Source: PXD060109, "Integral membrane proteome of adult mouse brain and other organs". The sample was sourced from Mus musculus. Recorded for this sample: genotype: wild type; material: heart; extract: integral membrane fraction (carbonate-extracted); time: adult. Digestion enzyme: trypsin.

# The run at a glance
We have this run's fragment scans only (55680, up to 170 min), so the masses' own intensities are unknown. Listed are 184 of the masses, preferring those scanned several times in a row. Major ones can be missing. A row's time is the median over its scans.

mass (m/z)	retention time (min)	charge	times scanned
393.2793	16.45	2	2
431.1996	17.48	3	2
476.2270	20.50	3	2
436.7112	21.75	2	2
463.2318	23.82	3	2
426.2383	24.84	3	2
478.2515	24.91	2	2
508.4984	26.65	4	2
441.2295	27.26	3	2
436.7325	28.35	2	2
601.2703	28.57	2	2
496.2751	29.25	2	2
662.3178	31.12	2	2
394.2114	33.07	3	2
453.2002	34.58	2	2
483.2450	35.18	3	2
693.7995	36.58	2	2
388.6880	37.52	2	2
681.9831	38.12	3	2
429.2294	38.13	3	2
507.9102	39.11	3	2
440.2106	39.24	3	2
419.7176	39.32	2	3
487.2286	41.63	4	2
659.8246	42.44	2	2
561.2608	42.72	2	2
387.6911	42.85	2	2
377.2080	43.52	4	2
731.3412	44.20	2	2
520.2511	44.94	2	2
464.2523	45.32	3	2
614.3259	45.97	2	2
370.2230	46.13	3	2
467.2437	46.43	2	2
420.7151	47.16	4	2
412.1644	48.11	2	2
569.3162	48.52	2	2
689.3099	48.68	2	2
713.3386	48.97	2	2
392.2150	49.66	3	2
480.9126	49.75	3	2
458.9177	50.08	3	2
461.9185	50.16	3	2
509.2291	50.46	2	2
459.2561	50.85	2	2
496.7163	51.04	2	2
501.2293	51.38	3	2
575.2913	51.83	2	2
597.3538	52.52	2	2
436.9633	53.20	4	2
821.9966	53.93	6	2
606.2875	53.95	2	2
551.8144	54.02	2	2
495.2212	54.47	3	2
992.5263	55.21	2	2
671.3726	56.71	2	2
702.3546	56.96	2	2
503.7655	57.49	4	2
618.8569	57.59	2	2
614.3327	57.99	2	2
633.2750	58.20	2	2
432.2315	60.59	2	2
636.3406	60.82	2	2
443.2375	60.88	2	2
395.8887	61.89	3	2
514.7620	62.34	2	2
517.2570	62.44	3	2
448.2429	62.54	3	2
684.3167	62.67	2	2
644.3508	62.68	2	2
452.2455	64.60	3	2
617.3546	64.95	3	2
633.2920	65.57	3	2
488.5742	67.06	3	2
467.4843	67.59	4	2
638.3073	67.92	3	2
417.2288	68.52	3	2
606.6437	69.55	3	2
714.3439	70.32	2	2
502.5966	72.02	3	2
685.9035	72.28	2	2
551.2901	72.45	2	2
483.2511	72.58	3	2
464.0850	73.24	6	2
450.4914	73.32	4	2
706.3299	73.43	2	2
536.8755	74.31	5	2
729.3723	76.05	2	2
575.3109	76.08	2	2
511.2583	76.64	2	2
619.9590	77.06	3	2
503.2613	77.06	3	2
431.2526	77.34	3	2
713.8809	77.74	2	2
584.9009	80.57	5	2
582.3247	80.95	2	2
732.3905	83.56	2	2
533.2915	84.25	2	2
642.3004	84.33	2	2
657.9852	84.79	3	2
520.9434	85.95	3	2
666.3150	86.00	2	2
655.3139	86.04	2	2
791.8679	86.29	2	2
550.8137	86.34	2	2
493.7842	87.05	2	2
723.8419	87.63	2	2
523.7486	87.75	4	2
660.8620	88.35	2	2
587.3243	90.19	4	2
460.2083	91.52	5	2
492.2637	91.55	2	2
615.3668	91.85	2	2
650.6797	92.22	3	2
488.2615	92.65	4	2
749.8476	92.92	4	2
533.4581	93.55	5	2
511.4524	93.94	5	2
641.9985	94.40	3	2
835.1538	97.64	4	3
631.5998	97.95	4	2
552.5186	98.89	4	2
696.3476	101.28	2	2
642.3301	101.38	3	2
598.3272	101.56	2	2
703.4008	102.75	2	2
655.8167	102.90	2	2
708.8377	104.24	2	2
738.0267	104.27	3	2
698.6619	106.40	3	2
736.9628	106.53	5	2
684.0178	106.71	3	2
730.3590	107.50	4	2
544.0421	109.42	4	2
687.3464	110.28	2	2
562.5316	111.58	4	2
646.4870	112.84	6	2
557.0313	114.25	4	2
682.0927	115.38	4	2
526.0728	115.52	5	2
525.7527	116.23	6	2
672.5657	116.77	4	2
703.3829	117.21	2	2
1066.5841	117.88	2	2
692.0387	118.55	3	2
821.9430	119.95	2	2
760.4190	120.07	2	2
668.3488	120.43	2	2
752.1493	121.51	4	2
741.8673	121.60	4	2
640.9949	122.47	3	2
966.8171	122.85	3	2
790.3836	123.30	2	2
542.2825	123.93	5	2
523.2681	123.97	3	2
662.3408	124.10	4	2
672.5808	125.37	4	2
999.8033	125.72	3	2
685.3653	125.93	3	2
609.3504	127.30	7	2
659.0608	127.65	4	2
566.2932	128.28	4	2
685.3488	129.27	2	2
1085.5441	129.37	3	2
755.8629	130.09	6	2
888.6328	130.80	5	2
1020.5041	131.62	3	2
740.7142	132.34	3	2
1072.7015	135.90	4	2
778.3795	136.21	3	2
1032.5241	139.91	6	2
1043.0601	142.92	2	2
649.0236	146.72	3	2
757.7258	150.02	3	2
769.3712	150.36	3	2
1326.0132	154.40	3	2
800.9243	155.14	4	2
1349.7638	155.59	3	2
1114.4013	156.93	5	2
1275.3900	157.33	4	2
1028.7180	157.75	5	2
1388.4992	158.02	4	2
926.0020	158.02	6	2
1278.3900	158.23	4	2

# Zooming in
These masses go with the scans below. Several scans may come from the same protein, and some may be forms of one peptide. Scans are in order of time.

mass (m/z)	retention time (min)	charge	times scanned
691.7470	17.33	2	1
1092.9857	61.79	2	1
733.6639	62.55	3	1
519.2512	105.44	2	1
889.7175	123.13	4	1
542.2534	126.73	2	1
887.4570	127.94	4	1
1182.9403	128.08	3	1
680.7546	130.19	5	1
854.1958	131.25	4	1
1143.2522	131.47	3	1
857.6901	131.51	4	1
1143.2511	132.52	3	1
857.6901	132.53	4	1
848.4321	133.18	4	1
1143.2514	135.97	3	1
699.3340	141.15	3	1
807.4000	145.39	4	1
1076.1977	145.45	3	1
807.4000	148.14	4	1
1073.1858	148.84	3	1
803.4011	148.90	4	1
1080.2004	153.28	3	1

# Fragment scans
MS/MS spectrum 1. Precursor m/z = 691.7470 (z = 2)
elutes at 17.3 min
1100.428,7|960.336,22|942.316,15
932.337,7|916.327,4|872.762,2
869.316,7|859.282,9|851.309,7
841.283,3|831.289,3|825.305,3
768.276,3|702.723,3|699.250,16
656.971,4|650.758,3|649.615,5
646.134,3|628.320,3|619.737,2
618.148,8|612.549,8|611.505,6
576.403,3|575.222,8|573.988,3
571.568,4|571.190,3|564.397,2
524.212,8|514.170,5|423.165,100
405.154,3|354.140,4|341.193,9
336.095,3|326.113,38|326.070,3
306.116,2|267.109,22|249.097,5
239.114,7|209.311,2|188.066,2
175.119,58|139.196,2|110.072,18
Leading candidate: HESC[Carbamidomethyl]GQC[Carbamidomethyl]TPC[Trioxidation]R (0.85)
Protein: NADH dehydrogenase [ubiquinone] flavoprotein 1, mitochondrial (Ndufv1, Q91YT0)
Annotation: 175.119: y1, 326.113: y2, 423.165: y3, 524.212: y4, 869.316: y7, 267.109: b2, 354.140: b3, 514.170: b4, 571.190: b5, 699.250: b6, 859.282: b7, 960.336: b8, 405.154: y3-H2O, 851.309: y7-H2O, 249.097: b2-H2O, 942.316: b8-H2O, 239.114: a2, 831.289: a7, 932.337: a8, 110.072: imm(H)

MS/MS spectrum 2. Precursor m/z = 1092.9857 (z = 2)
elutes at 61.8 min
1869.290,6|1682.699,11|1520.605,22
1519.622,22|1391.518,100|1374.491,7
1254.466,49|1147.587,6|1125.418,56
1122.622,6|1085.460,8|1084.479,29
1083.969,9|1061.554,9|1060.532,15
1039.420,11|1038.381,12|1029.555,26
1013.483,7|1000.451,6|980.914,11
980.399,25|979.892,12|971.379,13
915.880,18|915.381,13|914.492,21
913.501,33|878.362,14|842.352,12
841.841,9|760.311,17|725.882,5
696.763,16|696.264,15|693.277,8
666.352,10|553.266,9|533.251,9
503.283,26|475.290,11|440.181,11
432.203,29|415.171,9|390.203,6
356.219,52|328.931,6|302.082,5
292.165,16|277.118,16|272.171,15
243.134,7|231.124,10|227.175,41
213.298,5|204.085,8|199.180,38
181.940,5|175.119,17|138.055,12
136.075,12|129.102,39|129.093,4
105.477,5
Leading candidate: LIEFYKHESC[Carbamidomethyl]GQC[Carbamidomethyl]TPC[Carbamidomethyl]R (0.99)
Protein: NADH dehydrogenase [ubiquinone] flavoprotein 1, mitochondrial (Ndufv1, Q91YT0)
Annotation: 175.119: y1, 432.203: y3, 533.251: y4, 693.277: y5, 878.362: y7, 1038.381: y8, 1125.418: y9, 1254.466: y10, 1391.518: y11, 696.264: y11++, 1519.622: y12, 760.311: y12++, 1682.699: y13, 841.841: y13++, 915.381: y14++, 979.892: y15++, 227.175: b2, 356.219: b3, 503.283: b4, 666.352: b5, 1060.532: b8, 1147.587: b9, 415.171: y3-NH3, 1374.491: y11-NH3, 971.379: y15-NH3++, 913.501: b7-H2O, 914.492: b7-NH3, 199.180: a2, 475.290: a4, 1083.969: parent-H2O++, 1084.479: parent-NH3++, 243.134: IE internal, 277.118: EF internal, 292.165: YK internal, 390.203: IEF internal, 440.181: EFY internal, 553.266: IEFY internal, 136.075: imm(Y), 696.763: y11++ 13C, 915.880: y14++ 13C, 980.399: y15++ 13C

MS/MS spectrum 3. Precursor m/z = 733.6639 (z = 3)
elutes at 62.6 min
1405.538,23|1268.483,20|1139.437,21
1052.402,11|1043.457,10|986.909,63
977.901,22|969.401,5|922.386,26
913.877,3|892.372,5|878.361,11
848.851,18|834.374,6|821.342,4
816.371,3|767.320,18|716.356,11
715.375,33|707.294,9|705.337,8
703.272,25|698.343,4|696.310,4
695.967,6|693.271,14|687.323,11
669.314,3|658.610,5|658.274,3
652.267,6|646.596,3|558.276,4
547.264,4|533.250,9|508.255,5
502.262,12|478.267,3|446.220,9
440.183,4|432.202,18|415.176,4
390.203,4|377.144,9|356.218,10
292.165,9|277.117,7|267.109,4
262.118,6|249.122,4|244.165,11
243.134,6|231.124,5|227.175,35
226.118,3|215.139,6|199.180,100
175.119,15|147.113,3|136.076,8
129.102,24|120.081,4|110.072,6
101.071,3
Compared with scan 2, the neutral mass is about 14.01 Da heavier. The peaks in common include scan 2's b2, b3, y1, y3, y4 and y7. Shifted by that mass, divided by the ion's charge: that scan's y8 to 1052.402, y9 to 1139.437, y10 to 1268.483, y11 to 1405.538, y11++ to 703.272.
Leading candidate: LIEFYKHESC[Propionamide]GQC[Carbamidomethyl]TPC[Carbamidomethyl]R (0.90)
Protein: NADH dehydrogenase [ubiquinone] flavoprotein 1, mitochondrial (Ndufv1, Q91YT0)
Annotation: 175.119: y1, 432.202: y3, 533.250: y4, 821.342: y6, 878.361: y7, 1052.402: y8, 1139.437: y9, 1268.483: y10, 1405.538: y11, 703.272: y11++, 767.320: y12++, 848.851: y13++, 922.386: y14++, 986.909: y15++, 658.274: y15+++, 1043.457: y16++, 695.967: y16+++, 227.175: b2, 356.218: b3, 415.176: y3-NH3, 913.877: y14-NH3++, 977.901: y15-H2O++, 199.180: a2, 215.139: IE-CO internal, 243.134: IE internal, 249.122: EF-CO internal, 267.109: HE internal, 277.117: EF internal, 292.165: YK internal, 390.203: IEF internal, 440.183: EFY internal, 101.071: imm(Q), 110.072: imm(H), 120.081: imm(F), 136.076: imm(Y), 658.610: y15+++ 13C

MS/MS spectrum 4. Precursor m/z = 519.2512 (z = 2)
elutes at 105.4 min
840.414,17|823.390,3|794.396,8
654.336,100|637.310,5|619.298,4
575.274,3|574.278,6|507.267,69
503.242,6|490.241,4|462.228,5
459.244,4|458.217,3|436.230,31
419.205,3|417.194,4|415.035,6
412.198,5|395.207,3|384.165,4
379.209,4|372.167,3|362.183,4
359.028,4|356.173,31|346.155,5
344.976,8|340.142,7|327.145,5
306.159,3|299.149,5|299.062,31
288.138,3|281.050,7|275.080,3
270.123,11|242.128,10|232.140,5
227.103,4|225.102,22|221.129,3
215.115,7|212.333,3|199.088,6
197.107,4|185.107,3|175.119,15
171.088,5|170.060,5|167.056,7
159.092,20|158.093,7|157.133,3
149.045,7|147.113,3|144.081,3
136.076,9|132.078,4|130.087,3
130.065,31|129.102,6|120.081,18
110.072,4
Leading candidate: GGT[Dehydrated]WFAGFGR (0.90)
Protein: NADH dehydrogenase [ubiquinone] flavoprotein 1, mitochondrial (Ndufv1, Q91YT0)
Annotation: 175.119: y1, 232.140: y2, 379.209: y3, 436.230: y4, 507.267: y5, 654.336: y6, 840.414: y7, 462.228: y8++, 384.165: b4, 158.093: y1-NH3, 215.115: y2-NH3, 362.183: y3-NH3, 419.205: y4-NH3, 490.241: y5-NH3, 637.310: y6-NH3, 823.390: y7-NH3, 412.198: y7-NH3++, 356.173: a4, 242.128: T[Dehydrated]W-CO internal, 270.123: T[Dehydrated]W internal, 327.145: GT[Dehydrated]W internal, 417.194: T[Dehydrated]WF internal, 120.081: imm(F), 159.092: imm(W)

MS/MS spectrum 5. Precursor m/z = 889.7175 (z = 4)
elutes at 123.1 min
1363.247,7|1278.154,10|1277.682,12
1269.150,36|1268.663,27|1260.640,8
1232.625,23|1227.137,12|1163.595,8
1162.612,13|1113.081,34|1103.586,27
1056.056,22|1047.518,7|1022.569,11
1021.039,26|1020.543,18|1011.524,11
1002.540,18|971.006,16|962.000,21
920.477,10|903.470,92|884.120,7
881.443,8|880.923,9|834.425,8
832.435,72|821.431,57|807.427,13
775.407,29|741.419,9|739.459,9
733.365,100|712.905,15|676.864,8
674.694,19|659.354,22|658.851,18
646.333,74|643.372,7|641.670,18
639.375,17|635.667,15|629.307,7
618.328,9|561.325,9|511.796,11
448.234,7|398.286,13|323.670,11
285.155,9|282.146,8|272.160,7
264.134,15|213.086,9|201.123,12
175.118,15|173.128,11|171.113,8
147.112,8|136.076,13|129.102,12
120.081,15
Leading candidate: RLKPPFPADVGVFGC[Carbamidomethyl]PTTVANVETVAVSPTIC[Carbamidomethyl]R (0.99)
Protein: NADH dehydrogenase [ubiquinone] flavoprotein 1, mitochondrial (Ndufv1, Q91YT0)
Annotation: 175.118: y1, 448.234: y3, 646.333: y5, 323.670: y5++, 733.365: y6, 832.435: y7, 903.470: y8, 1002.540: y9, 1103.586: y10, 1232.625: y11, 398.286: b3, 739.459: b6, 1022.569: b9, 511.796: b9++, 561.325: b10++, 639.375: b12++, 712.905: b13++, 741.419: b14++, 821.431: b15++, 920.477: b17++, 971.006: b18++, 1020.543: b19++, 1056.056: b20++, 1113.081: b21++, 1162.612: b22++, 775.407: b22+++, 1227.137: b23++, 629.307: y5-NH3, 962.000: b18-H2O++, 1011.524: b19-H2O++, 1268.663: b24-H2O++, 1269.150: b24-NH3++, 171.113: VA internal, 173.128: TV-CO internal, 201.123: TV internal, 272.160: TVA internal, 285.155: VAN internal, 120.081: imm(F), 1021.039: b19++ 13C

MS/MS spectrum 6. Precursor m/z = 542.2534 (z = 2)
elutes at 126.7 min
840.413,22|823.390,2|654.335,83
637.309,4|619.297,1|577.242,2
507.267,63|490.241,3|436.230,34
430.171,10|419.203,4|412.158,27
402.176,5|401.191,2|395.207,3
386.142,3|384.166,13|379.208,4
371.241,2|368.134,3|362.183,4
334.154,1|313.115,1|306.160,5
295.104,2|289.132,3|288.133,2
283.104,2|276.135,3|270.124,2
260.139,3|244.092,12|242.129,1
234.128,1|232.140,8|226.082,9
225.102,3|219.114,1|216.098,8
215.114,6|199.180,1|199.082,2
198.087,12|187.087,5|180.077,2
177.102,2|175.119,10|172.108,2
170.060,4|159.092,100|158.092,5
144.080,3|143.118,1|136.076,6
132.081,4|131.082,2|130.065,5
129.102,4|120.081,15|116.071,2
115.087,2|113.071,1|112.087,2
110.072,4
Compared with scan 4, the neutral mass is about 46.00 Da heavier. The peaks in common include scan 4's y1, y2, y3, y4, y5, y6 and y7. Shifted by that mass: scan 4's b4 to 430.171.
Leading candidate: [Formyl]-GGTWFAGFGR (0.80); alternatively GGT[Formyl]WFAGFGR (0.05)
Protein: NADH dehydrogenase [ubiquinone] flavoprotein 1, mitochondrial (Ndufv1, Q91YT0)
Annotation for the first candidate: 175.119: y1, 232.140: y2, 379.208: y3, 436.230: y4, 507.267: y5, 654.335: y6, 840.413: y7, 244.092: b3, 430.171: b4, 577.242: b5, 158.092: y1-NH3, 215.114: y2-NH3, 362.183: y3-NH3, 419.203: y4-NH3, 490.241: y5-NH3, 637.309: y6-NH3, 823.390: y7-NH3, 226.082: b3-H2O, 412.158: b4-H2O, 216.098: a3, 402.176: a4, 219.114: FA internal, 260.139: TW-CO internal, 270.124: TW-H2O internal, 276.135: FAG internal, 288.133: TW internal, 306.160: WF-CO internal, 334.154: WF internal, 112.087: imm(R-NH3), 120.081: imm(F), 159.092: imm(W)

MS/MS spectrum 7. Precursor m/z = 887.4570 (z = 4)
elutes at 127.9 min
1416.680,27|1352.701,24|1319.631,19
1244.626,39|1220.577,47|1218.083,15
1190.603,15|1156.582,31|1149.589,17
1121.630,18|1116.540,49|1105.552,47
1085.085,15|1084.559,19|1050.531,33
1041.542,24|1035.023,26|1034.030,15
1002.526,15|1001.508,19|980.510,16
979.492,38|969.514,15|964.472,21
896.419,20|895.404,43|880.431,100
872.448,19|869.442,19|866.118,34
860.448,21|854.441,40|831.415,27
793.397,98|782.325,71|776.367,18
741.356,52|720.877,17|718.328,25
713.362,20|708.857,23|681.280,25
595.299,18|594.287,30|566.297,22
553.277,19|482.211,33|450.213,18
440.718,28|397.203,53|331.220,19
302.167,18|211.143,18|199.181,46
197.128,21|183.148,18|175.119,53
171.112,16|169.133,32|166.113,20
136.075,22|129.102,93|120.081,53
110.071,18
Leading candidate: LKPPFPADVGVFGC[Carbamidomethyl]PTTVANVETVAVSPTIC[Trioxidation]RR (0.40)
Protein: NADH dehydrogenase [ubiquinone] flavoprotein 1, mitochondrial (Ndufv1, Q91YT0), if the peptide is right
Annotation: 175.119: y1, 331.220: y2, 166.113: y2++, 482.211: y3, 595.299: y4, 793.397: y6, 397.203: y6++, 880.431: y7, 440.718: y7++, 979.492: y8, 1050.531: y9, 1149.589: y10, 741.356: y20+++, 1121.630: b11, 1035.023: b20++, 1084.559: b21++, 776.367: y6-NH3, 566.297: y10-H2O++, 1190.603: b23-H2O++, 302.167: TTV internal, 120.081: imm(F)

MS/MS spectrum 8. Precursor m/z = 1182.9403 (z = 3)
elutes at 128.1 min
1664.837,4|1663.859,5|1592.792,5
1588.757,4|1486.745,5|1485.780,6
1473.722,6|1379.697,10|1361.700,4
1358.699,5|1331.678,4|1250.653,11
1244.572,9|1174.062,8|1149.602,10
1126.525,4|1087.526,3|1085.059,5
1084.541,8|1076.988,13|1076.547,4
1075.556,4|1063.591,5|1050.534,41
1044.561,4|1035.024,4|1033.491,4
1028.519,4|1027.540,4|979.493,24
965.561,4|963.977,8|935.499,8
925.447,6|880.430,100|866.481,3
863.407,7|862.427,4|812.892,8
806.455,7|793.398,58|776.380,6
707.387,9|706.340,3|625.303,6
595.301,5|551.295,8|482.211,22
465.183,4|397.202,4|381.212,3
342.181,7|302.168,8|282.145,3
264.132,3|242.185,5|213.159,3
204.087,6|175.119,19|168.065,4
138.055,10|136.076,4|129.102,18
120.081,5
Leading candidate: LKPPFPADVGVFGC[Carbamidomethyl]PTTVANVETVAVSPTIC[Trioxidation]RR (0.85)
Protein: NADH dehydrogenase [ubiquinone] flavoprotein 1, mitochondrial (Ndufv1, Q91YT0)
Annotation: 175.119: y1, 482.211: y3, 595.301: y4, 793.398: y6, 397.202: y6++, 880.430: y7, 979.493: y8, 1050.534: y9, 1149.602: y10, 1250.653: y11, 1379.697: y12, 1592.792: y14, 1663.859: y15, 242.185: b2, 866.481: b8, 965.561: b9, 1485.780: b14, 1035.024: b20++, 465.183: y3-NH3, 776.380: y6-NH3, 862.427: y7-H2O, 863.407: y7-NH3, 1033.491: y9-NH3, 1361.700: y12-H2O, 1473.722: y28-H2O++, 1075.556: b21-H2O++, 302.168: TTV internal, 342.181: PPF internal, 120.081: imm(F)

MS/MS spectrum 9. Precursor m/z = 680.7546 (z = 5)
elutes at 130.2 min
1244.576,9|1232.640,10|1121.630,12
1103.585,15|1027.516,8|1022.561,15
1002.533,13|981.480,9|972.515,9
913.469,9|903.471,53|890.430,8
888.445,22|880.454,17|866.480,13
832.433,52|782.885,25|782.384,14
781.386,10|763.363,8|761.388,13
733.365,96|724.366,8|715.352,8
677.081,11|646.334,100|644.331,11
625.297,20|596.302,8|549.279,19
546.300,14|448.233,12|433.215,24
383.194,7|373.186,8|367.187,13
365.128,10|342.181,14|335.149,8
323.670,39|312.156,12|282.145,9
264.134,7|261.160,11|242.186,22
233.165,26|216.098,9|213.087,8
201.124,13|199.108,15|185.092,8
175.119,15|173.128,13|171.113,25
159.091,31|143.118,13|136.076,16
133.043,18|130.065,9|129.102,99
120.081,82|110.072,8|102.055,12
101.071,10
Against scan 5, this peptide measures about 156.10 Da lighter. Shared peaks include that scan's y5, y5++, y6, y7, y8, y9, y10 and y11. Shifted by that mass: scan 5's b3 to 242.186 (b2 here), b9 to 866.480 (b8 here).
Leading candidate: LKPPFPADVGVFGC[Carbamidomethyl]PTTVANVETVAVSPTIC[Carbamidomethyl]R (0.90)
Protein: NADH dehydrogenase [ubiquinone] flavoprotein 1, mitochondrial (Ndufv1, Q91YT0)
Annotation: 175.119: y1, 335.149: y2, 448.233: y3, 549.279: y4, 646.334: y5, 323.670: y5++, 733.365: y6, 367.187: y6++, 832.433: y7, 903.471: y8, 1002.533: y9, 1103.585: y10, 1232.640: y11, 242.186: b2, 866.480: b8, 1022.561: b10, 1121.630: b11, 715.352: y6-H2O, 143.118: VA-CO internal, 171.113: VA internal, 173.128: TV-CO internal, 185.092: SP internal, 199.108: PT internal, 201.124: TV internal, 342.181: PPF internal, 365.128: FGC[Carbamidomethyl] internal, 383.194: PADV internal, 625.297: PPFPAD internal, 102.055: imm(E), 120.081: imm(F), 133.043: imm(C(cam))

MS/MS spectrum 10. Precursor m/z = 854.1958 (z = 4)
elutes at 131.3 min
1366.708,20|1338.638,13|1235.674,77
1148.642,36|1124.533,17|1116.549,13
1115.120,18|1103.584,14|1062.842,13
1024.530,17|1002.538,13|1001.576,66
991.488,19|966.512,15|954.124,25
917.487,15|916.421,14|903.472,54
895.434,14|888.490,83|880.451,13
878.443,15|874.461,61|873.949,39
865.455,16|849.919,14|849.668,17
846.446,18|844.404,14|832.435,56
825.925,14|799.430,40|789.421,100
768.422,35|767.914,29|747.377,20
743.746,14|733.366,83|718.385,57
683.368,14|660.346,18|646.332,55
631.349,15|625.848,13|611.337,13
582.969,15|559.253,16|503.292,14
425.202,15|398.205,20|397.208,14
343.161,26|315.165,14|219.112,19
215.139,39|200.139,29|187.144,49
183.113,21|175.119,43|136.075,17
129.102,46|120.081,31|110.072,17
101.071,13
Leading candidate: LKPPFPADVGVFGC[Propionamide]PTTVANVETVAVSPTIC[Carbamidomethyl]R (0.25)
Protein: NADH dehydrogenase [ubiquinone] flavoprotein 1, mitochondrial (Ndufv1, Q91YT0), if the peptide is right
Annotation: 175.119: y1, 646.332: y5, 733.366: y6, 832.435: y7, 903.472: y8, 1002.538: y9, 1103.584: y10, 825.925: y31++++, 625.848: b12-H2O++, 343.161: NVE internal, 120.081: imm(F)

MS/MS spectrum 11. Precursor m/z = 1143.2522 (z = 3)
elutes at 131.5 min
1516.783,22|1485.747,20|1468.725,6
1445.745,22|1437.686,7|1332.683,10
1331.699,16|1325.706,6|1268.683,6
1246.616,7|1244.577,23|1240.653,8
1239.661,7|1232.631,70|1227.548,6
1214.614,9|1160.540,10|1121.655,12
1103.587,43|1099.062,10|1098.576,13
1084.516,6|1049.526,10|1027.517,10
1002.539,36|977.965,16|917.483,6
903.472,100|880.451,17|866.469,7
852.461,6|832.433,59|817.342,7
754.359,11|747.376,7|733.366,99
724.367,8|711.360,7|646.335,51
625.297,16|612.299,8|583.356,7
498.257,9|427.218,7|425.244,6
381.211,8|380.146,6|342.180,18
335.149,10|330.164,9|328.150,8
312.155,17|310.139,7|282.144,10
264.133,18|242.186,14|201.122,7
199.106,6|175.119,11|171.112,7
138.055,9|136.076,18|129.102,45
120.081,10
Leading candidate: LKPPFPADVGVFGC[Carbamidomethyl]PT[Formyl]TVANVETVAVSPTIC[Carbamidomethyl]R (0.45); alternatively LKPPFPADVGVFGC[Carbamidomethyl]PTT[Formyl]VANVETVAVSPTIC[Carbamidomethyl]R (0.45)
Protein: NADH dehydrogenase [ubiquinone] flavoprotein 1, mitochondrial (Ndufv1, Q91YT0)
Annotation for the first candidate: 175.119: y1, 335.149: y2, 646.335: y5, 733.366: y6, 832.433: y7, 903.472: y8, 1002.539: y9, 1103.587: y10, 1232.631: y11, 1331.699: y12, 1445.745: y13, 1516.783: y14, 242.186: b2, 583.356: b5, 866.469: b8, 1485.747: b14, 1214.614: y11-H2O, 1468.725: b14-NH3, 171.112: VA internal, 199.106: PT internal, 201.122: TV internal, 310.139: PT[Formyl]T-H2O internal, 312.155: T[Formyl]TV-H2O internal, 328.150: PT[Formyl]T internal, 330.164: T[Formyl]TV internal, 342.180: PPF internal, 427.218: PT[Formyl]TV internal, 498.257: PT[Formyl]TVA internal, 612.299: PT[Formyl]TVAN internal, 625.297: PPFPAD internal, 120.081: imm(F)

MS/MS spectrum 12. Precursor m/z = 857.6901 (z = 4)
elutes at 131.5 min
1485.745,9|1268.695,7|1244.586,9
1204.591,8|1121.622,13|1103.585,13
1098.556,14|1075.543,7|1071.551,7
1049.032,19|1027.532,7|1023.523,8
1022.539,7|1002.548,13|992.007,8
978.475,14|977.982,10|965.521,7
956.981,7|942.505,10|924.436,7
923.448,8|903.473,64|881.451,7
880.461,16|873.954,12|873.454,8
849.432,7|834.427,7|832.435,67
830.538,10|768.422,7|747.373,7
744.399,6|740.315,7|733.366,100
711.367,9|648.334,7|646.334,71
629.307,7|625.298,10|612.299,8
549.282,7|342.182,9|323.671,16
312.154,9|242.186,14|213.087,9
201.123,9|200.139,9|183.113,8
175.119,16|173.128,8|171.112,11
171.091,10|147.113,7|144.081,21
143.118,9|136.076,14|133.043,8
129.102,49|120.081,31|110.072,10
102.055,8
Leading candidate: LKPPFPADVGVFGC[Carbamidomethyl]PT[Formyl]TVANVETVAVSPTIC[Carbamidomethyl]R (0.20); alternatively LKPPFPADVGVFGC[Carbamidomethyl]PTT[Formyl]VANVETVAVSPTIC[Carbamidomethyl]R (0.20)
Protein: NADH dehydrogenase [ubiquinone] flavoprotein 1, mitochondrial (Ndufv1, Q91YT0), if the peptide is right
Annotation for the first candidate: 175.119: y1, 549.282: y4, 646.334: y5, 323.671: y5++, 733.366: y6, 832.435: y7, 903.473: y8, 1002.548: y9, 1103.585: y10, 242.186: b2, 1121.622: b11, 1268.695: b12, 1485.745: b14, 992.007: b19++, 1049.032: b20++, 1098.556: b21++, 629.307: y5-NH3, 1204.591: b23-H2O++, 143.118: VA-CO internal, 171.112: VA internal, 173.128: TV-CO internal, 183.113: TV-H2O internal, 201.123: TV internal, 342.182: PPF internal, 612.299: PT[Formyl]TVAN internal, 625.298: PPFPAD internal, 102.055: imm(E), 120.081: imm(F), 133.043: imm(C(cam))

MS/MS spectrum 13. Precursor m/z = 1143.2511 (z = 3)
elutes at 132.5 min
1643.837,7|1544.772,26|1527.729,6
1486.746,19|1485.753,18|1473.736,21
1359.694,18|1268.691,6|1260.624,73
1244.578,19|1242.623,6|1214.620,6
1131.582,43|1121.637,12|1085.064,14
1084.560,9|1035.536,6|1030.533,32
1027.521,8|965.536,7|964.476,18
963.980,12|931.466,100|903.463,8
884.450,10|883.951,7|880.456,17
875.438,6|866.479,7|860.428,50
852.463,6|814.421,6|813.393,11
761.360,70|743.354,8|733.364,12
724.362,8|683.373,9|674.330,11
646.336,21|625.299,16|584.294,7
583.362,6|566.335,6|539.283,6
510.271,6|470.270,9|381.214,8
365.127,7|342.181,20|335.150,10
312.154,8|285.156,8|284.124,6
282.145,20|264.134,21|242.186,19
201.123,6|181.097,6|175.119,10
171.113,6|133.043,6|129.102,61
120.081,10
Compared with scan 9, the neutral mass is about 27.99 Da heavier. The peaks in common include that scan's b2, b8, b11, y1, y2 and y5. Shifted by that mass: that scan's y6 to 761.360, y7 to 860.428, y8 to 931.466, y9 to 1030.533, y10 to 1131.582.
Leading candidate: LKPPFPADVGVFGC[Carbamidomethyl]PTTVANVETVAVS[Formyl]PTIC[Carbamidomethyl]R (0.65); alternatively LKPPFPADVGVFGC[Carbamidomethyl]PTTVANVETVAVSPT[Formyl]IC[Carbamidomethyl]R (0.20)
Protein: NADH dehydrogenase [ubiquinone] flavoprotein 1, mitochondrial (Ndufv1, Q91YT0)
Annotation for the first candidate: 175.119: y1, 335.150: y2, 646.336: y5, 761.360: y6, 860.428: y7, 931.466: y8, 1030.533: y9, 1131.582: y10, 1260.624: y11, 1359.694: y12, 1473.736: y13, 1544.772: y14, 1643.837: y15, 242.186: b2, 583.362: b5, 866.479: b8, 965.536: b9, 1121.637: b11, 1268.691: b12, 1485.753: b14, 1084.560: b21++, 743.354: y6-H2O, 1242.623: y11-H2O, 566.335: b5-NH3, 883.951: b17-H2O++, 171.113: VA internal, 201.123: TV internal, 284.124: PAD internal, 285.156: VAN internal, 312.154: VS[Formyl]P internal, 342.181: PPF internal, 365.127: FGC[Carbamidomethyl] internal, 510.271: PPFPA internal, 539.283: PADVGV internal, 625.299: PPFPAD internal, 120.081: imm(F), 133.043: imm(C(cam)), 884.450: b17-H2O++ 13C, 1085.064: b21++ 13C, 1486.746: b14 13C

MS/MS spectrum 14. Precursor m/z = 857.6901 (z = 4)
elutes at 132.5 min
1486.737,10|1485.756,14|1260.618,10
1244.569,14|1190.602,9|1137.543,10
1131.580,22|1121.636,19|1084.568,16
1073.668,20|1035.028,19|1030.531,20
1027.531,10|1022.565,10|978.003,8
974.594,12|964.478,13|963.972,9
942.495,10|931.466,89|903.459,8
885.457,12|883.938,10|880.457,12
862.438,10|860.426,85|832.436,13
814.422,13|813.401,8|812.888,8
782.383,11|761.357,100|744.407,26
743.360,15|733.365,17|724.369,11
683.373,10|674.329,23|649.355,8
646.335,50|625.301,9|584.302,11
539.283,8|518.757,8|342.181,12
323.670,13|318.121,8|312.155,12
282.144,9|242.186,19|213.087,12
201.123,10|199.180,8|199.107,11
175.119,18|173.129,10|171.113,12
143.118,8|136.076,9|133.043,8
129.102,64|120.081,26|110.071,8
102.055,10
Leading candidate: LKPPFPADVGVFGC[Carbamidomethyl]PTTVANVETVAVS[Formyl]PTIC[Carbamidomethyl]R (0.35)
Protein: NADH dehydrogenase [ubiquinone] flavoprotein 1, mitochondrial (Ndufv1, Q91YT0), if the peptide is right
Annotation: 175.119: y1, 646.335: y5, 323.670: y5++, 761.357: y6, 860.426: y7, 931.466: y8, 1030.531: y9, 1131.580: y10, 1260.618: y11, 242.186: b2, 1022.565: b10, 1121.636: b11, 1485.756: b14, 942.495: b18++, 978.003: b19++, 1035.028: b20++, 1084.568: b21++, 318.121: y2-NH3, 1190.602: b23-H2O++, 143.118: VA-CO internal, 171.113: VA internal, 173.129: TV-CO internal, 199.107: PT internal, 201.123: TV internal, 213.087: S[Formyl]P internal, 312.155: VS[Formyl]P internal, 342.181: PPF internal, 539.283: PADVGV internal, 584.302: PTTVAN internal, 625.301: PPFPAD internal, 102.055: imm(E), 120.081: imm(F), 133.043: imm(C(cam))

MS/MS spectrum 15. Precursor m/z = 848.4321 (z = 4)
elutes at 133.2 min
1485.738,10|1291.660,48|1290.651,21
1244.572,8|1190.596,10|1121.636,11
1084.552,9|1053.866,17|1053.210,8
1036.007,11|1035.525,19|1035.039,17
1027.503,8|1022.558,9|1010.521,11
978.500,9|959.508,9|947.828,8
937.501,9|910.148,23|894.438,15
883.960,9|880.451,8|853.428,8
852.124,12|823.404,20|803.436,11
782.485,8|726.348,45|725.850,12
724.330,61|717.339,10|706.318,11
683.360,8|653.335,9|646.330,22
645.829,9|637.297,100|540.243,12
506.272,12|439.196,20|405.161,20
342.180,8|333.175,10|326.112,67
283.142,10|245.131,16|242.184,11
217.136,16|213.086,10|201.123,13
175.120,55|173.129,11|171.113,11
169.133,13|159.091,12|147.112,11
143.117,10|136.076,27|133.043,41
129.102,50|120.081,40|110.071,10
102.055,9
Leading candidate: LKPPFPADVGVFGC[Carbamidomethyl]PTTVANVETVAVSPTIC[Trioxidation]R (0.40)
Protein: NADH dehydrogenase [ubiquinone] flavoprotein 1, mitochondrial (Ndufv1, Q91YT0), if the peptide is right
Annotation: 175.120: y1, 326.112: y2, 439.196: y3, 540.243: y4, 637.297: y5, 724.330: y6, 823.404: y7, 894.438: y8, 242.184: b2, 1022.558: b10, 1121.636: b11, 1485.738: b14, 1035.039: b20++, 1084.552: b21++, 706.318: y6-H2O, 883.960: b17-H2O++, 1190.596: b23-H2O++, 143.117: VA-CO internal, 171.113: VA internal, 173.129: TV-CO internal, 201.123: TV internal, 342.180: PPF internal, 102.055: imm(E), 120.081: imm(F), 133.043: imm(C(cam))

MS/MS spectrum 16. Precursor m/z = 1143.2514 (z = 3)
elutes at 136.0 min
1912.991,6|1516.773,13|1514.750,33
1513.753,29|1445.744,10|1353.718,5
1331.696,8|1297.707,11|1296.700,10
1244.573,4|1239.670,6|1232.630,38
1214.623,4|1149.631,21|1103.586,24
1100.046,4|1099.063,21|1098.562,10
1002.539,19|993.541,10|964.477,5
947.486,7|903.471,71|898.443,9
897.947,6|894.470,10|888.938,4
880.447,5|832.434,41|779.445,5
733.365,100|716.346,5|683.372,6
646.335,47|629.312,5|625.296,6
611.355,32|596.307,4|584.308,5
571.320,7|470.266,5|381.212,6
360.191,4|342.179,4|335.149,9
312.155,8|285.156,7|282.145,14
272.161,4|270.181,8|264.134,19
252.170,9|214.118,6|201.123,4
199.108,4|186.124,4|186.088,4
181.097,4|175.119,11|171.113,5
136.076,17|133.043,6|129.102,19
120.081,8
Relative to scan 9, the neutral mass is about 28.00 Da heavier. Recurring here: that scan's y2, y5, y6, y7, y8, y9, y10 and y11. Shifted by that mass: scan 9's b2 to 270.181, b8 to 894.470, b11 to 1149.631.
Leading candidate: [Formyl]-LKPPFPADVGVFGC[Carbamidomethyl]PTTVANVETVAVSPTIC[Carbamidomethyl]R (0.65); alternatively LK[Formyl]PPFPADVGVFGC[Carbamidomethyl]PTTVANVETVAVSPTIC[Carbamidomethyl]R (0.10)
Protein: NADH dehydrogenase [ubiquinone] flavoprotein 1, mitochondrial (Ndufv1, Q91YT0), if the peptide is right
Annotation for the first candidate: 175.119: y1, 335.149: y2, 646.335: y5, 733.365: y6, 832.434: y7, 903.471: y8, 1002.539: y9, 1103.586: y10, 1232.630: y11, 1331.696: y12, 1445.744: y13, 1516.773: y14, 270.181: b2, 611.355: b5, 779.445: b7, 894.470: b8, 993.541: b9, 1149.631: b11, 1296.700: b12, 1353.718: b13, 1513.753: b14, 1098.562: b21++, 629.312: y5-NH3, 1214.623: y11-H2O, 252.170: b2-H2O, 897.947: b17-H2O++, 898.443: b17-NH3++, 947.486: b18-H2O++, 171.113: VA internal, 181.097: PT-H2O internal, 186.088: AN internal, 186.124: NV-CO internal, 199.108: PT internal, 201.123: TV internal, 214.118: NV internal, 272.161: TVA internal, 285.156: VAN internal, 342.179: PPF internal, 584.308: PTTVAN internal, 625.296: PPFPAD internal, 120.081: imm(F), 133.043: imm(C(cam)), 1099.063: b21++ 13C, 1297.707: b12 13C, 1514.750: b14 13C

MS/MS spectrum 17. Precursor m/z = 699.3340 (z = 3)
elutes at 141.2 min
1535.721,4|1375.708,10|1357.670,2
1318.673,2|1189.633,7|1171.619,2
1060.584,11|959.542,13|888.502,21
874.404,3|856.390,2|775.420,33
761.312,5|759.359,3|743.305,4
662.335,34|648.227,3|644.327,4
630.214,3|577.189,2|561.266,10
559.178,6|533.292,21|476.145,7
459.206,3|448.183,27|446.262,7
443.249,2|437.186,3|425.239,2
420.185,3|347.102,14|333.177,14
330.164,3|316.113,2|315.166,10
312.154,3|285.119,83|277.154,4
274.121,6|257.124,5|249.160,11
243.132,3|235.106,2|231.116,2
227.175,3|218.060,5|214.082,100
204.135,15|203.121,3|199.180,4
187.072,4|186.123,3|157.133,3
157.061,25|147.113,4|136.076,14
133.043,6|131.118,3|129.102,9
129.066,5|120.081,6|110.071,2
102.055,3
Leading candidate: [Formyl]-GAGAYIC[Carbamidomethyl]GEETALIESIEGK (0.90)
Protein: NADH dehydrogenase [ubiquinone] flavoprotein 1, mitochondrial (Ndufv1, Q91YT0)
Annotation: 147.113: y1, 204.135: y2, 333.177: y3, 446.262: y4, 533.292: y5, 662.335: y6, 775.420: y7, 888.502: y8, 959.542: y9, 1060.584: y10, 1189.633: y11, 1318.673: y12, 1375.708: y13, 1535.721: y14, 157.061: b2, 214.082: b3, 285.119: b4, 448.183: b5, 561.266: b6, 129.102: y1-H2O, 186.123: y2-H2O, 315.166: y3-H2O, 644.327: y6-H2O, 1171.619: y11-H2O, 1357.670: y13-H2O, 759.359: y14-H2O++, 129.066: a2, 257.124: a4, 420.185: a5, 187.072: GE internal, 199.180: LI-CO internal, 218.060: C[Carbamidomethyl]G internal, 227.175: LI internal, 235.106: AY internal, 243.132: IE internal, 249.160: YI-CO internal, 274.121: IC[Carbamidomethyl] internal, 277.154: YI internal, 312.154: IES-H2O internal, 316.113: GEE internal, 330.164: IES internal, 347.102: C[Carbamidomethyl]GE internal, 437.186: YIC[Carbamidomethyl] internal, 443.249: LIES internal, 459.206: ESIE internal, 476.145: C[Carbamidomethyl]GEE internal, 102.055: imm(E), 133.043: imm(C(cam)), 136.076: imm(Y)

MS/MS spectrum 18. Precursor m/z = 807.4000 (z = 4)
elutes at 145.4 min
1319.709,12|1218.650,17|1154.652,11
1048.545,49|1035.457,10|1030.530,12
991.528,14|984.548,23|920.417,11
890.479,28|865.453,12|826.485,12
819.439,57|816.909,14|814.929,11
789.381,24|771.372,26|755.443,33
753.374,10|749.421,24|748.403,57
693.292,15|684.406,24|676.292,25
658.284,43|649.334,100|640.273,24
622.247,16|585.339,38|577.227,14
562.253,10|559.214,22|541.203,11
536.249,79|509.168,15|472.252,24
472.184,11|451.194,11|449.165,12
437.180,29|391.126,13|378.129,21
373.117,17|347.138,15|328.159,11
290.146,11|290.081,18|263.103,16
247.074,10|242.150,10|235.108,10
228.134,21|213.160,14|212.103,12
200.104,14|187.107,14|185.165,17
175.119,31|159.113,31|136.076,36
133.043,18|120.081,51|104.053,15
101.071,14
Leading candidate: SVC[Carbamidomethyl]ETVLMDFDALVQAQTGLGTAAVIVM[Oxidation]DR (0.99)
Protein: NADH dehydrogenase [ubiquinone] flavoprotein 1, mitochondrial (Ndufv1, Q91YT0)
Annotation: 175.119: y1, 290.146: y2, 437.180: y3, 536.249: y4, 649.334: y5, 748.403: y6, 819.439: y7, 890.479: y8, 991.528: y9, 1048.545: y10, 1218.650: y12, 1319.709: y13, 187.107: b2, 347.138: b3, 577.227: b5, 676.292: b6, 789.381: b7, 920.417: b8, 1035.457: b9, 472.252: y4-CH4SO, 585.339: y5-CH4SO, 684.406: y6-CH4SO, 755.443: y7-CH4SO, 984.548: y10-CH4SO, 1030.530: y10-H2O, 1154.652: y12-CH4SO, 814.929: y16-H2O++, 559.214: b5-H2O, 658.284: b6-H2O, 771.372: b7-H2O, 159.113: a2, 185.165: VL-CO internal, 200.104: QA internal, 213.160: VL internal, 228.134: VQ internal, 235.108: DF-CO internal, 242.150: AAV internal, 247.074: MD internal, 263.103: DF internal, 290.081: C[Carbamidomethyl]E internal, 328.159: QAQ internal, 373.117: C[Carbamidomethyl]ET-H2O internal, 378.129: DFD internal, 391.126: C[Carbamidomethyl]ET internal, 449.165: DFDA internal, 509.168: MDFD internal, 101.071: imm(Q), 104.053: imm(M), 120.081: imm(F), 133.043: imm(C(cam))

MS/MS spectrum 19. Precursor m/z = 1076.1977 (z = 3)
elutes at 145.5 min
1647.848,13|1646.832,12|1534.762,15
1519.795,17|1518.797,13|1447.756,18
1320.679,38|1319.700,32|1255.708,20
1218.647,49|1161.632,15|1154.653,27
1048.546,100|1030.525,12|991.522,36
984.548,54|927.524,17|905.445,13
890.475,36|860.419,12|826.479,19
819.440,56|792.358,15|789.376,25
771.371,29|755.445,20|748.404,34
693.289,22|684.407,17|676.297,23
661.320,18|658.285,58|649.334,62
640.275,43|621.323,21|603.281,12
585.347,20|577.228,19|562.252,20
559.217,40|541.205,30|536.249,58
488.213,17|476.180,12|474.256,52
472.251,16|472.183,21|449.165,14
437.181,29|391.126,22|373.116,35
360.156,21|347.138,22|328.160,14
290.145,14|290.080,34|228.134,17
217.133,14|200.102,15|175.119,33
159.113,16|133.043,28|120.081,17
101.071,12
The same neutral mass as scan 18, in a different charge state and at about the same time. The peaks in common include that scan's y5, y6, y7, y8, y9, y10, y12 and y13.
Leading candidate: SVC[Carbamidomethyl]ETVLMDFDALVQAQTGLGTAAVIVM[Oxidation]DR (0.99)
Protein: NADH dehydrogenase [ubiquinone] flavoprotein 1, mitochondrial (Ndufv1, Q91YT0)
Annotation: 175.119: y1, 290.145: y2, 437.181: y3, 536.249: y4, 649.334: y5, 748.404: y6, 819.440: y7, 890.475: y8, 991.522: y9, 1048.546: y10, 1161.632: y11, 1218.647: y12, 1319.700: y13, 1447.756: y14, 1518.797: y15, 347.138: b3, 476.180: b4, 577.228: b5, 676.297: b6, 789.376: b7, 472.251: y4-CH4SO, 684.407: y6-CH4SO, 755.445: y7-CH4SO, 826.479: y8-CH4SO, 927.524: y9-CH4SO, 984.548: y10-CH4SO, 1030.525: y10-H2O, 1154.653: y12-CH4SO, 1255.708: y13-CH4SO, 559.217: b5-H2O, 658.285: b6-H2O, 771.371: b7-H2O, 159.113: a2, 200.102: QA internal, 228.134: VQ internal, 290.080: C[Carbamidomethyl]E internal, 328.160: QAQ internal, 360.156: LMD internal, 373.116: C[Carbamidomethyl]ET-H2O internal, 391.126: C[Carbamidomethyl]ET internal, 449.165: DFDA internal, 101.071: imm(Q), 120.081: imm(F), 133.043: imm(C(cam)), 1519.795: y15 13C

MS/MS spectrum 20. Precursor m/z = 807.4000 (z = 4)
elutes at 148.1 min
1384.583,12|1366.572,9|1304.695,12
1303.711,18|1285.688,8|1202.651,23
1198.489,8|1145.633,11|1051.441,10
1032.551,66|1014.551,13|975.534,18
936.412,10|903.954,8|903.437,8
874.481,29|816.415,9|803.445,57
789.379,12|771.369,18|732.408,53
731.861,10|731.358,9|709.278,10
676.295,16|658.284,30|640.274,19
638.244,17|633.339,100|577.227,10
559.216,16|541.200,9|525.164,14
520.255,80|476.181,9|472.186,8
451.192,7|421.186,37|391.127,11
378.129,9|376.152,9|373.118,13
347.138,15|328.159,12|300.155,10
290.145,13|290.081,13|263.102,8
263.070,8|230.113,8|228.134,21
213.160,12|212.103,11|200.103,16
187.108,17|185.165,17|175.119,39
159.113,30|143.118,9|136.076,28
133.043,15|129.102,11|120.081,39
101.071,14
The same precursor as scan 18, but 3 min later. A modification may sit on another residue here, which would move the fragments between the two sites. Recurring here: scan 18's b2, b3, b5, b6, b7, y1 and y2.
Leading candidate: SVC[Carbamidomethyl]ETVLM[Oxidation]DFDALVQAQTGLGTAAVIVMDR (0.99)
Protein: NADH dehydrogenase [ubiquinone] flavoprotein 1, mitochondrial (Ndufv1, Q91YT0)
Annotation: 175.119: y1, 290.145: y2, 421.186: y3, 520.255: y4, 633.339: y5, 732.408: y6, 803.445: y7, 874.481: y8, 975.534: y9, 1032.551: y10, 1145.633: y11, 1202.651: y12, 1303.711: y13, 187.108: b2, 347.138: b3, 476.181: b4, 577.227: b5, 676.295: b6, 789.379: b7, 936.412: b8, 1051.441: b9, 1384.583: b12, 1285.688: y13-H2O, 559.216: b5-H2O, 658.284: b6-H2O, 771.369: b7-H2O, 1366.572: b12-H2O, 159.113: a2, 185.165: VL-CO internal, 200.103: QA internal, 212.103: QT-H2O internal, 213.160: VL internal, 228.134: VQ internal, 230.113: QT internal, 263.070: M[Oxidation]D internal, 263.102: DF internal, 290.081: C[Carbamidomethyl]E internal, 300.155: DAL internal, 328.159: QAQ internal, 373.118: C[Carbamidomethyl]ET-H2O internal, 376.152: LM[Oxidation]D internal, 378.129: DFD internal, 391.127: C[Carbamidomethyl]ET internal, 525.164: M[Oxidation]DFD internal, 101.071: imm(Q), 120.081: imm(F), 133.043: imm(C(cam))

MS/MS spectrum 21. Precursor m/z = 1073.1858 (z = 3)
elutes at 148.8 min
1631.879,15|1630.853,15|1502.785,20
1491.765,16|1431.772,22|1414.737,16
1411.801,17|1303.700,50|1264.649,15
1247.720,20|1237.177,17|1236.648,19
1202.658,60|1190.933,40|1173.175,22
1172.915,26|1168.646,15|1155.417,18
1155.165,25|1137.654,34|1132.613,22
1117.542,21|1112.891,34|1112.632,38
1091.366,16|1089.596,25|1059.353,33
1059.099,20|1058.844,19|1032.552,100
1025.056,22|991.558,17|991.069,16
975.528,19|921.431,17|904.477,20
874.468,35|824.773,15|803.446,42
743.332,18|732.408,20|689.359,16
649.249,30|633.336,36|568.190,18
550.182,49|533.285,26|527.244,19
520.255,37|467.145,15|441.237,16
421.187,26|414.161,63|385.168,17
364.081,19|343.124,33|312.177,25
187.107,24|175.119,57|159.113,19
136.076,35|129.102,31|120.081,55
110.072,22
Compared with scan 18, this peptide measures about 9.04 Da lighter. Recurring here: that scan's b2 and y1. Moved by the same mass: that scan's b5 to 568.190.
Leading candidate: SVC[Trioxidation]ETVLM[Oxidation]DFDALVQAQTGLGTAAVIVMDR (0.85)
Protein: NADH dehydrogenase [ubiquinone] flavoprotein 1, mitochondrial (Ndufv1, Q91YT0)
Annotation: 175.119: y1, 421.187: y3, 520.255: y4, 633.336: y5, 732.408: y6, 803.446: y7, 975.528: y9, 1032.552: y10, 1202.658: y12, 1303.700: y13, 1431.772: y14, 1502.785: y15, 1630.853: y16, 187.107: b2, 467.145: b4, 568.190: b5, 1414.737: y14-NH3, 550.182: b5-H2O, 649.249: b6-H2O, 159.113: a2, 120.081: imm(F)

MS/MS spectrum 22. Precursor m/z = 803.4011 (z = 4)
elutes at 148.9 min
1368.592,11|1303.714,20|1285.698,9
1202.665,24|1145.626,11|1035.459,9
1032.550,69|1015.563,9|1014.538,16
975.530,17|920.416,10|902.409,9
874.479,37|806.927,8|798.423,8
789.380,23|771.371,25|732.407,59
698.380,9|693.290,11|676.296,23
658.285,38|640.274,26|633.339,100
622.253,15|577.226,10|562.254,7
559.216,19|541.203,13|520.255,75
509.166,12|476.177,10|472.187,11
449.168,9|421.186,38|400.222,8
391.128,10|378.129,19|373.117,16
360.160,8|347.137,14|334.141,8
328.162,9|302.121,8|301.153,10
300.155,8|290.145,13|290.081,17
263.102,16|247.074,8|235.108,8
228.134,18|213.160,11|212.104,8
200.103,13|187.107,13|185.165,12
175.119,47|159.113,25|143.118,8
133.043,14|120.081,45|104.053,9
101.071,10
Relative to scan 18, this peptide measures about 16.00 Da lighter. The peaks in common include that scan's b3, b5, b6, b7, b8, b9, y1 and y2. Shifted by that mass: scan 18's y3 to 421.186, y4 to 520.255, y5 to 633.339, y6 to 732.407, y8 to 874.479.
Leading candidate: SVC[Carbamidomethyl]ETVLMDFDALVQAQTGLGTAAVIVMDR (0.99)
Protein: NADH dehydrogenase [ubiquinone] flavoprotein 1, mitochondrial (Ndufv1, Q91YT0)
Annotation: 175.119: y1, 290.145: y2, 421.186: y3, 520.255: y4, 633.339: y5, 732.407: y6, 874.479: y8, 975.530: y9, 1032.550: y10, 1145.626: y11, 1202.665: y12, 1303.714: y13, 187.107: b2, 347.137: b3, 476.177: b4, 577.226: b5, 676.296: b6, 789.380: b7, 920.416: b8, 1035.459: b9, 1368.592: b12, 1014.538: y10-H2O, 1285.698: y13-H2O, 806.927: y16-H2O++, 559.216: b5-H2O, 658.285: b6-H2O, 771.371: b7-H2O, 902.409: b8-H2O, 159.113: a2, 185.165: VL-CO internal, 200.103: QA internal, 213.160: VL internal, 228.134: VQ internal, 235.108: DF-CO internal, 247.074: MD internal, 263.102: DF internal, 290.081: C[Carbamidomethyl]E internal, 300.155: DAL internal, 301.153: AQT internal, 328.162: QAQ internal, 334.141: FDA internal, 360.160: LMD internal, 373.117: C[Carbamidomethyl]ET-H2O internal, 378.129: DFD internal, 391.128: C[Carbamidomethyl]ET internal, 449.168: DFDA internal, 509.166: MDFD internal, 101.071: imm(Q), 104.053: imm(M), 120.081: imm(F), 133.043: imm(C(cam))

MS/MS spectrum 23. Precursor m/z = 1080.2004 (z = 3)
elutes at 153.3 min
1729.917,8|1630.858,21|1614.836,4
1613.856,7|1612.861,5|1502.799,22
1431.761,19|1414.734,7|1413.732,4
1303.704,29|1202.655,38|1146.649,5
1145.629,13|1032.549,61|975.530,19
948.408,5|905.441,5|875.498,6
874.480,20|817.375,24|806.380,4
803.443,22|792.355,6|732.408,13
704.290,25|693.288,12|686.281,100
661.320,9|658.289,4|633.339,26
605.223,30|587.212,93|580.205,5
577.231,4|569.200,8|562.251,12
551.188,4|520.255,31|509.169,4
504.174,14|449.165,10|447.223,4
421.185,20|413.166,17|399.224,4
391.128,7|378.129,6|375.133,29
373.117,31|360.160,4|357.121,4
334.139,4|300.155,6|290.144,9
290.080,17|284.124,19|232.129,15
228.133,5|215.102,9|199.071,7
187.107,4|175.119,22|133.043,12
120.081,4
Against scan 22, the neutral mass is about 28.00 Da heavier. Shared peaks include that scan's y5, y6, y8, y9, y10, y11, y12 and y13. Moved by the same mass: that scan's b3 to 375.133, b4 to 504.174, b5 to 605.223, b6 to 704.290, b7 to 817.375.
Leading candidate: [Formyl]-SVC[Carbamidomethyl]ETVLMDFDALVQAQTGLGTAAVIVMDR (0.80); alternatively S[Formyl]VC[Carbamidomethyl]ETVLMDFDALVQAQTGLGTAAVIVMDR (0.10)
Protein: NADH dehydrogenase [ubiquinone] flavoprotein 1, mitochondrial (Ndufv1, Q91YT0)
Annotation for the first candidate: 175.119: y1, 290.144: y2, 421.185: y3, 520.255: y4, 633.339: y5, 732.408: y6, 803.443: y7, 874.480: y8, 975.530: y9, 1032.549: y10, 1145.629: y11, 1202.655: y12, 1303.704: y13, 1431.761: y14, 1502.799: y15, 1630.858: y16, 1729.917: y17, 215.102: b2, 375.133: b3, 504.174: b4, 605.223: b5, 704.290: b6, 817.375: b7, 948.408: b8, 1414.734: y14-NH3, 357.121: b3-H2O, 587.212: b5-H2O, 686.281: b6-H2O, 187.107: a2, 577.231: a5, 228.133: VQ internal, 290.080: C[Carbamidomethyl]E internal, 300.155: DAL internal, 334.139: FDA internal, 360.160: LMD internal, 373.117: C[Carbamidomethyl]ET-H2O internal, 378.129: DFD internal, 391.128: C[Carbamidomethyl]ET internal, 399.224: DALV internal, 447.223: FDAL internal, 449.165: DFDA internal, 509.169: MDFD internal, 120.081: imm(F), 133.043: imm(C(cam))

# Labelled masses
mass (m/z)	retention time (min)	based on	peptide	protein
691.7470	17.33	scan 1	HESC[Carbamidomethyl]GQC[Carbamidomethyl]TPC[Trioxidation]R	Ndufv1
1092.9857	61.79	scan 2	LIEFYKHESC[Carbamidomethyl]GQC[Carbamidomethyl]TPC[Carbamidomethyl]R	Ndufv1
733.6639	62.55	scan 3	LIEFYKHESC[Propionamide]GQC[Carbamidomethyl]TPC[Carbamidomethyl]R	Ndufv1
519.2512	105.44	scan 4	GGT[Dehydrated]WFAGFGR	Ndufv1
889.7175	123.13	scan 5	RLKPPFPADVGVFGC[Carbamidomethyl]PTTVANVETVAVSPTIC[Carbamidomethyl]R	Ndufv1
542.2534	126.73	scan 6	[Formyl]-GGTWFAGFGR (site uncertain)	Ndufv1
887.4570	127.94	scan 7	LKPPFPADVGVFGC[Carbamidomethyl]PTTVANVETVAVSPTIC[Trioxidation]RR (only a guess)	Ndufv1, if the peptide is right
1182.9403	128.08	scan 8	LKPPFPADVGVFGC[Carbamidomethyl]PTTVANVETVAVSPTIC[Trioxidation]RR	Ndufv1
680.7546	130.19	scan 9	LKPPFPADVGVFGC[Carbamidomethyl]PTTVANVETVAVSPTIC[Carbamidomethyl]R	Ndufv1
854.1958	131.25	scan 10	LKPPFPADVGVFGC[Propionamide]PTTVANVETVAVSPTIC[Carbamidomethyl]R (only a guess)	Ndufv1, if the peptide is right
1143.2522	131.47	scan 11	LKPPFPADVGVFGC[Carbamidomethyl]PT[Formyl]TVANVETVAVSPTIC[Carbamidomethyl]R (site uncertain)	Ndufv1
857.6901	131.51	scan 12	LKPPFPADVGVFGC[Carbamidomethyl]PT[Formyl]TVANVETVAVSPTIC[Carbamidomethyl]R (only a guess)	Ndufv1, if the peptide is right
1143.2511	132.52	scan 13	LKPPFPADVGVFGC[Carbamidomethyl]PTTVANVETVAVS[Formyl]PTIC[Carbamidomethyl]R (site uncertain)	Ndufv1
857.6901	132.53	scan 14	LKPPFPADVGVFGC[Carbamidomethyl]PTTVANVETVAVS[Formyl]PTIC[Carbamidomethyl]R (only a guess)	Ndufv1, if the peptide is right
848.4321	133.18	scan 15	LKPPFPADVGVFGC[Carbamidomethyl]PTTVANVETVAVSPTIC[Trioxidation]R (only a guess)	Ndufv1, if the peptide is right
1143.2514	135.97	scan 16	[Formyl]-LKPPFPADVGVFGC[Carbamidomethyl]PTTVANVETVAVSPTIC[Carbamidomethyl]R (uncertain)	Ndufv1, if the peptide is right
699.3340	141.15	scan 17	[Formyl]-GAGAYIC[Carbamidomethyl]GEETALIESIEGK	Ndufv1
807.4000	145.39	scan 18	SVC[Carbamidomethyl]ETVLMDFDALVQAQTGLGTAAVIVM[Oxidation]DR	Ndufv1
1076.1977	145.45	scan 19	SVC[Carbamidomethyl]ETVLMDFDALVQAQTGLGTAAVIVM[Oxidation]DR	Ndufv1
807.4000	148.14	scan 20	SVC[Carbamidomethyl]ETVLM[Oxidation]DFDALVQAQTGLGTAAVIVMDR	Ndufv1
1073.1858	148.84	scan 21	SVC[Trioxidation]ETVLM[Oxidation]DFDALVQAQTGLGTAAVIVMDR	Ndufv1
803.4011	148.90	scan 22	SVC[Carbamidomethyl]ETVLMDFDALVQAQTGLGTAAVIVMDR	Ndufv1
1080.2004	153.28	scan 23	[Formyl]-SVC[Carbamidomethyl]ETVLMDFDALVQAQTGLGTAAVIVMDR (site uncertain)	Ndufv1

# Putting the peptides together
- Scans 1, 2, 3, 4, 5, 6, 8, 9, 11, 13, 17, 18, 19, 20, 21, 22 and 23: 8 peptides of NADH dehydrogenase [ubiquinone] flavoprotein 1, mitochondrial (Ndufv1, Q91YT0). These scans cover residues 200-219, 224-267, 330-359 and 370-386 of its 464 residues. Scans 7, 10, 12, 14, 15 and 16 may belong here too.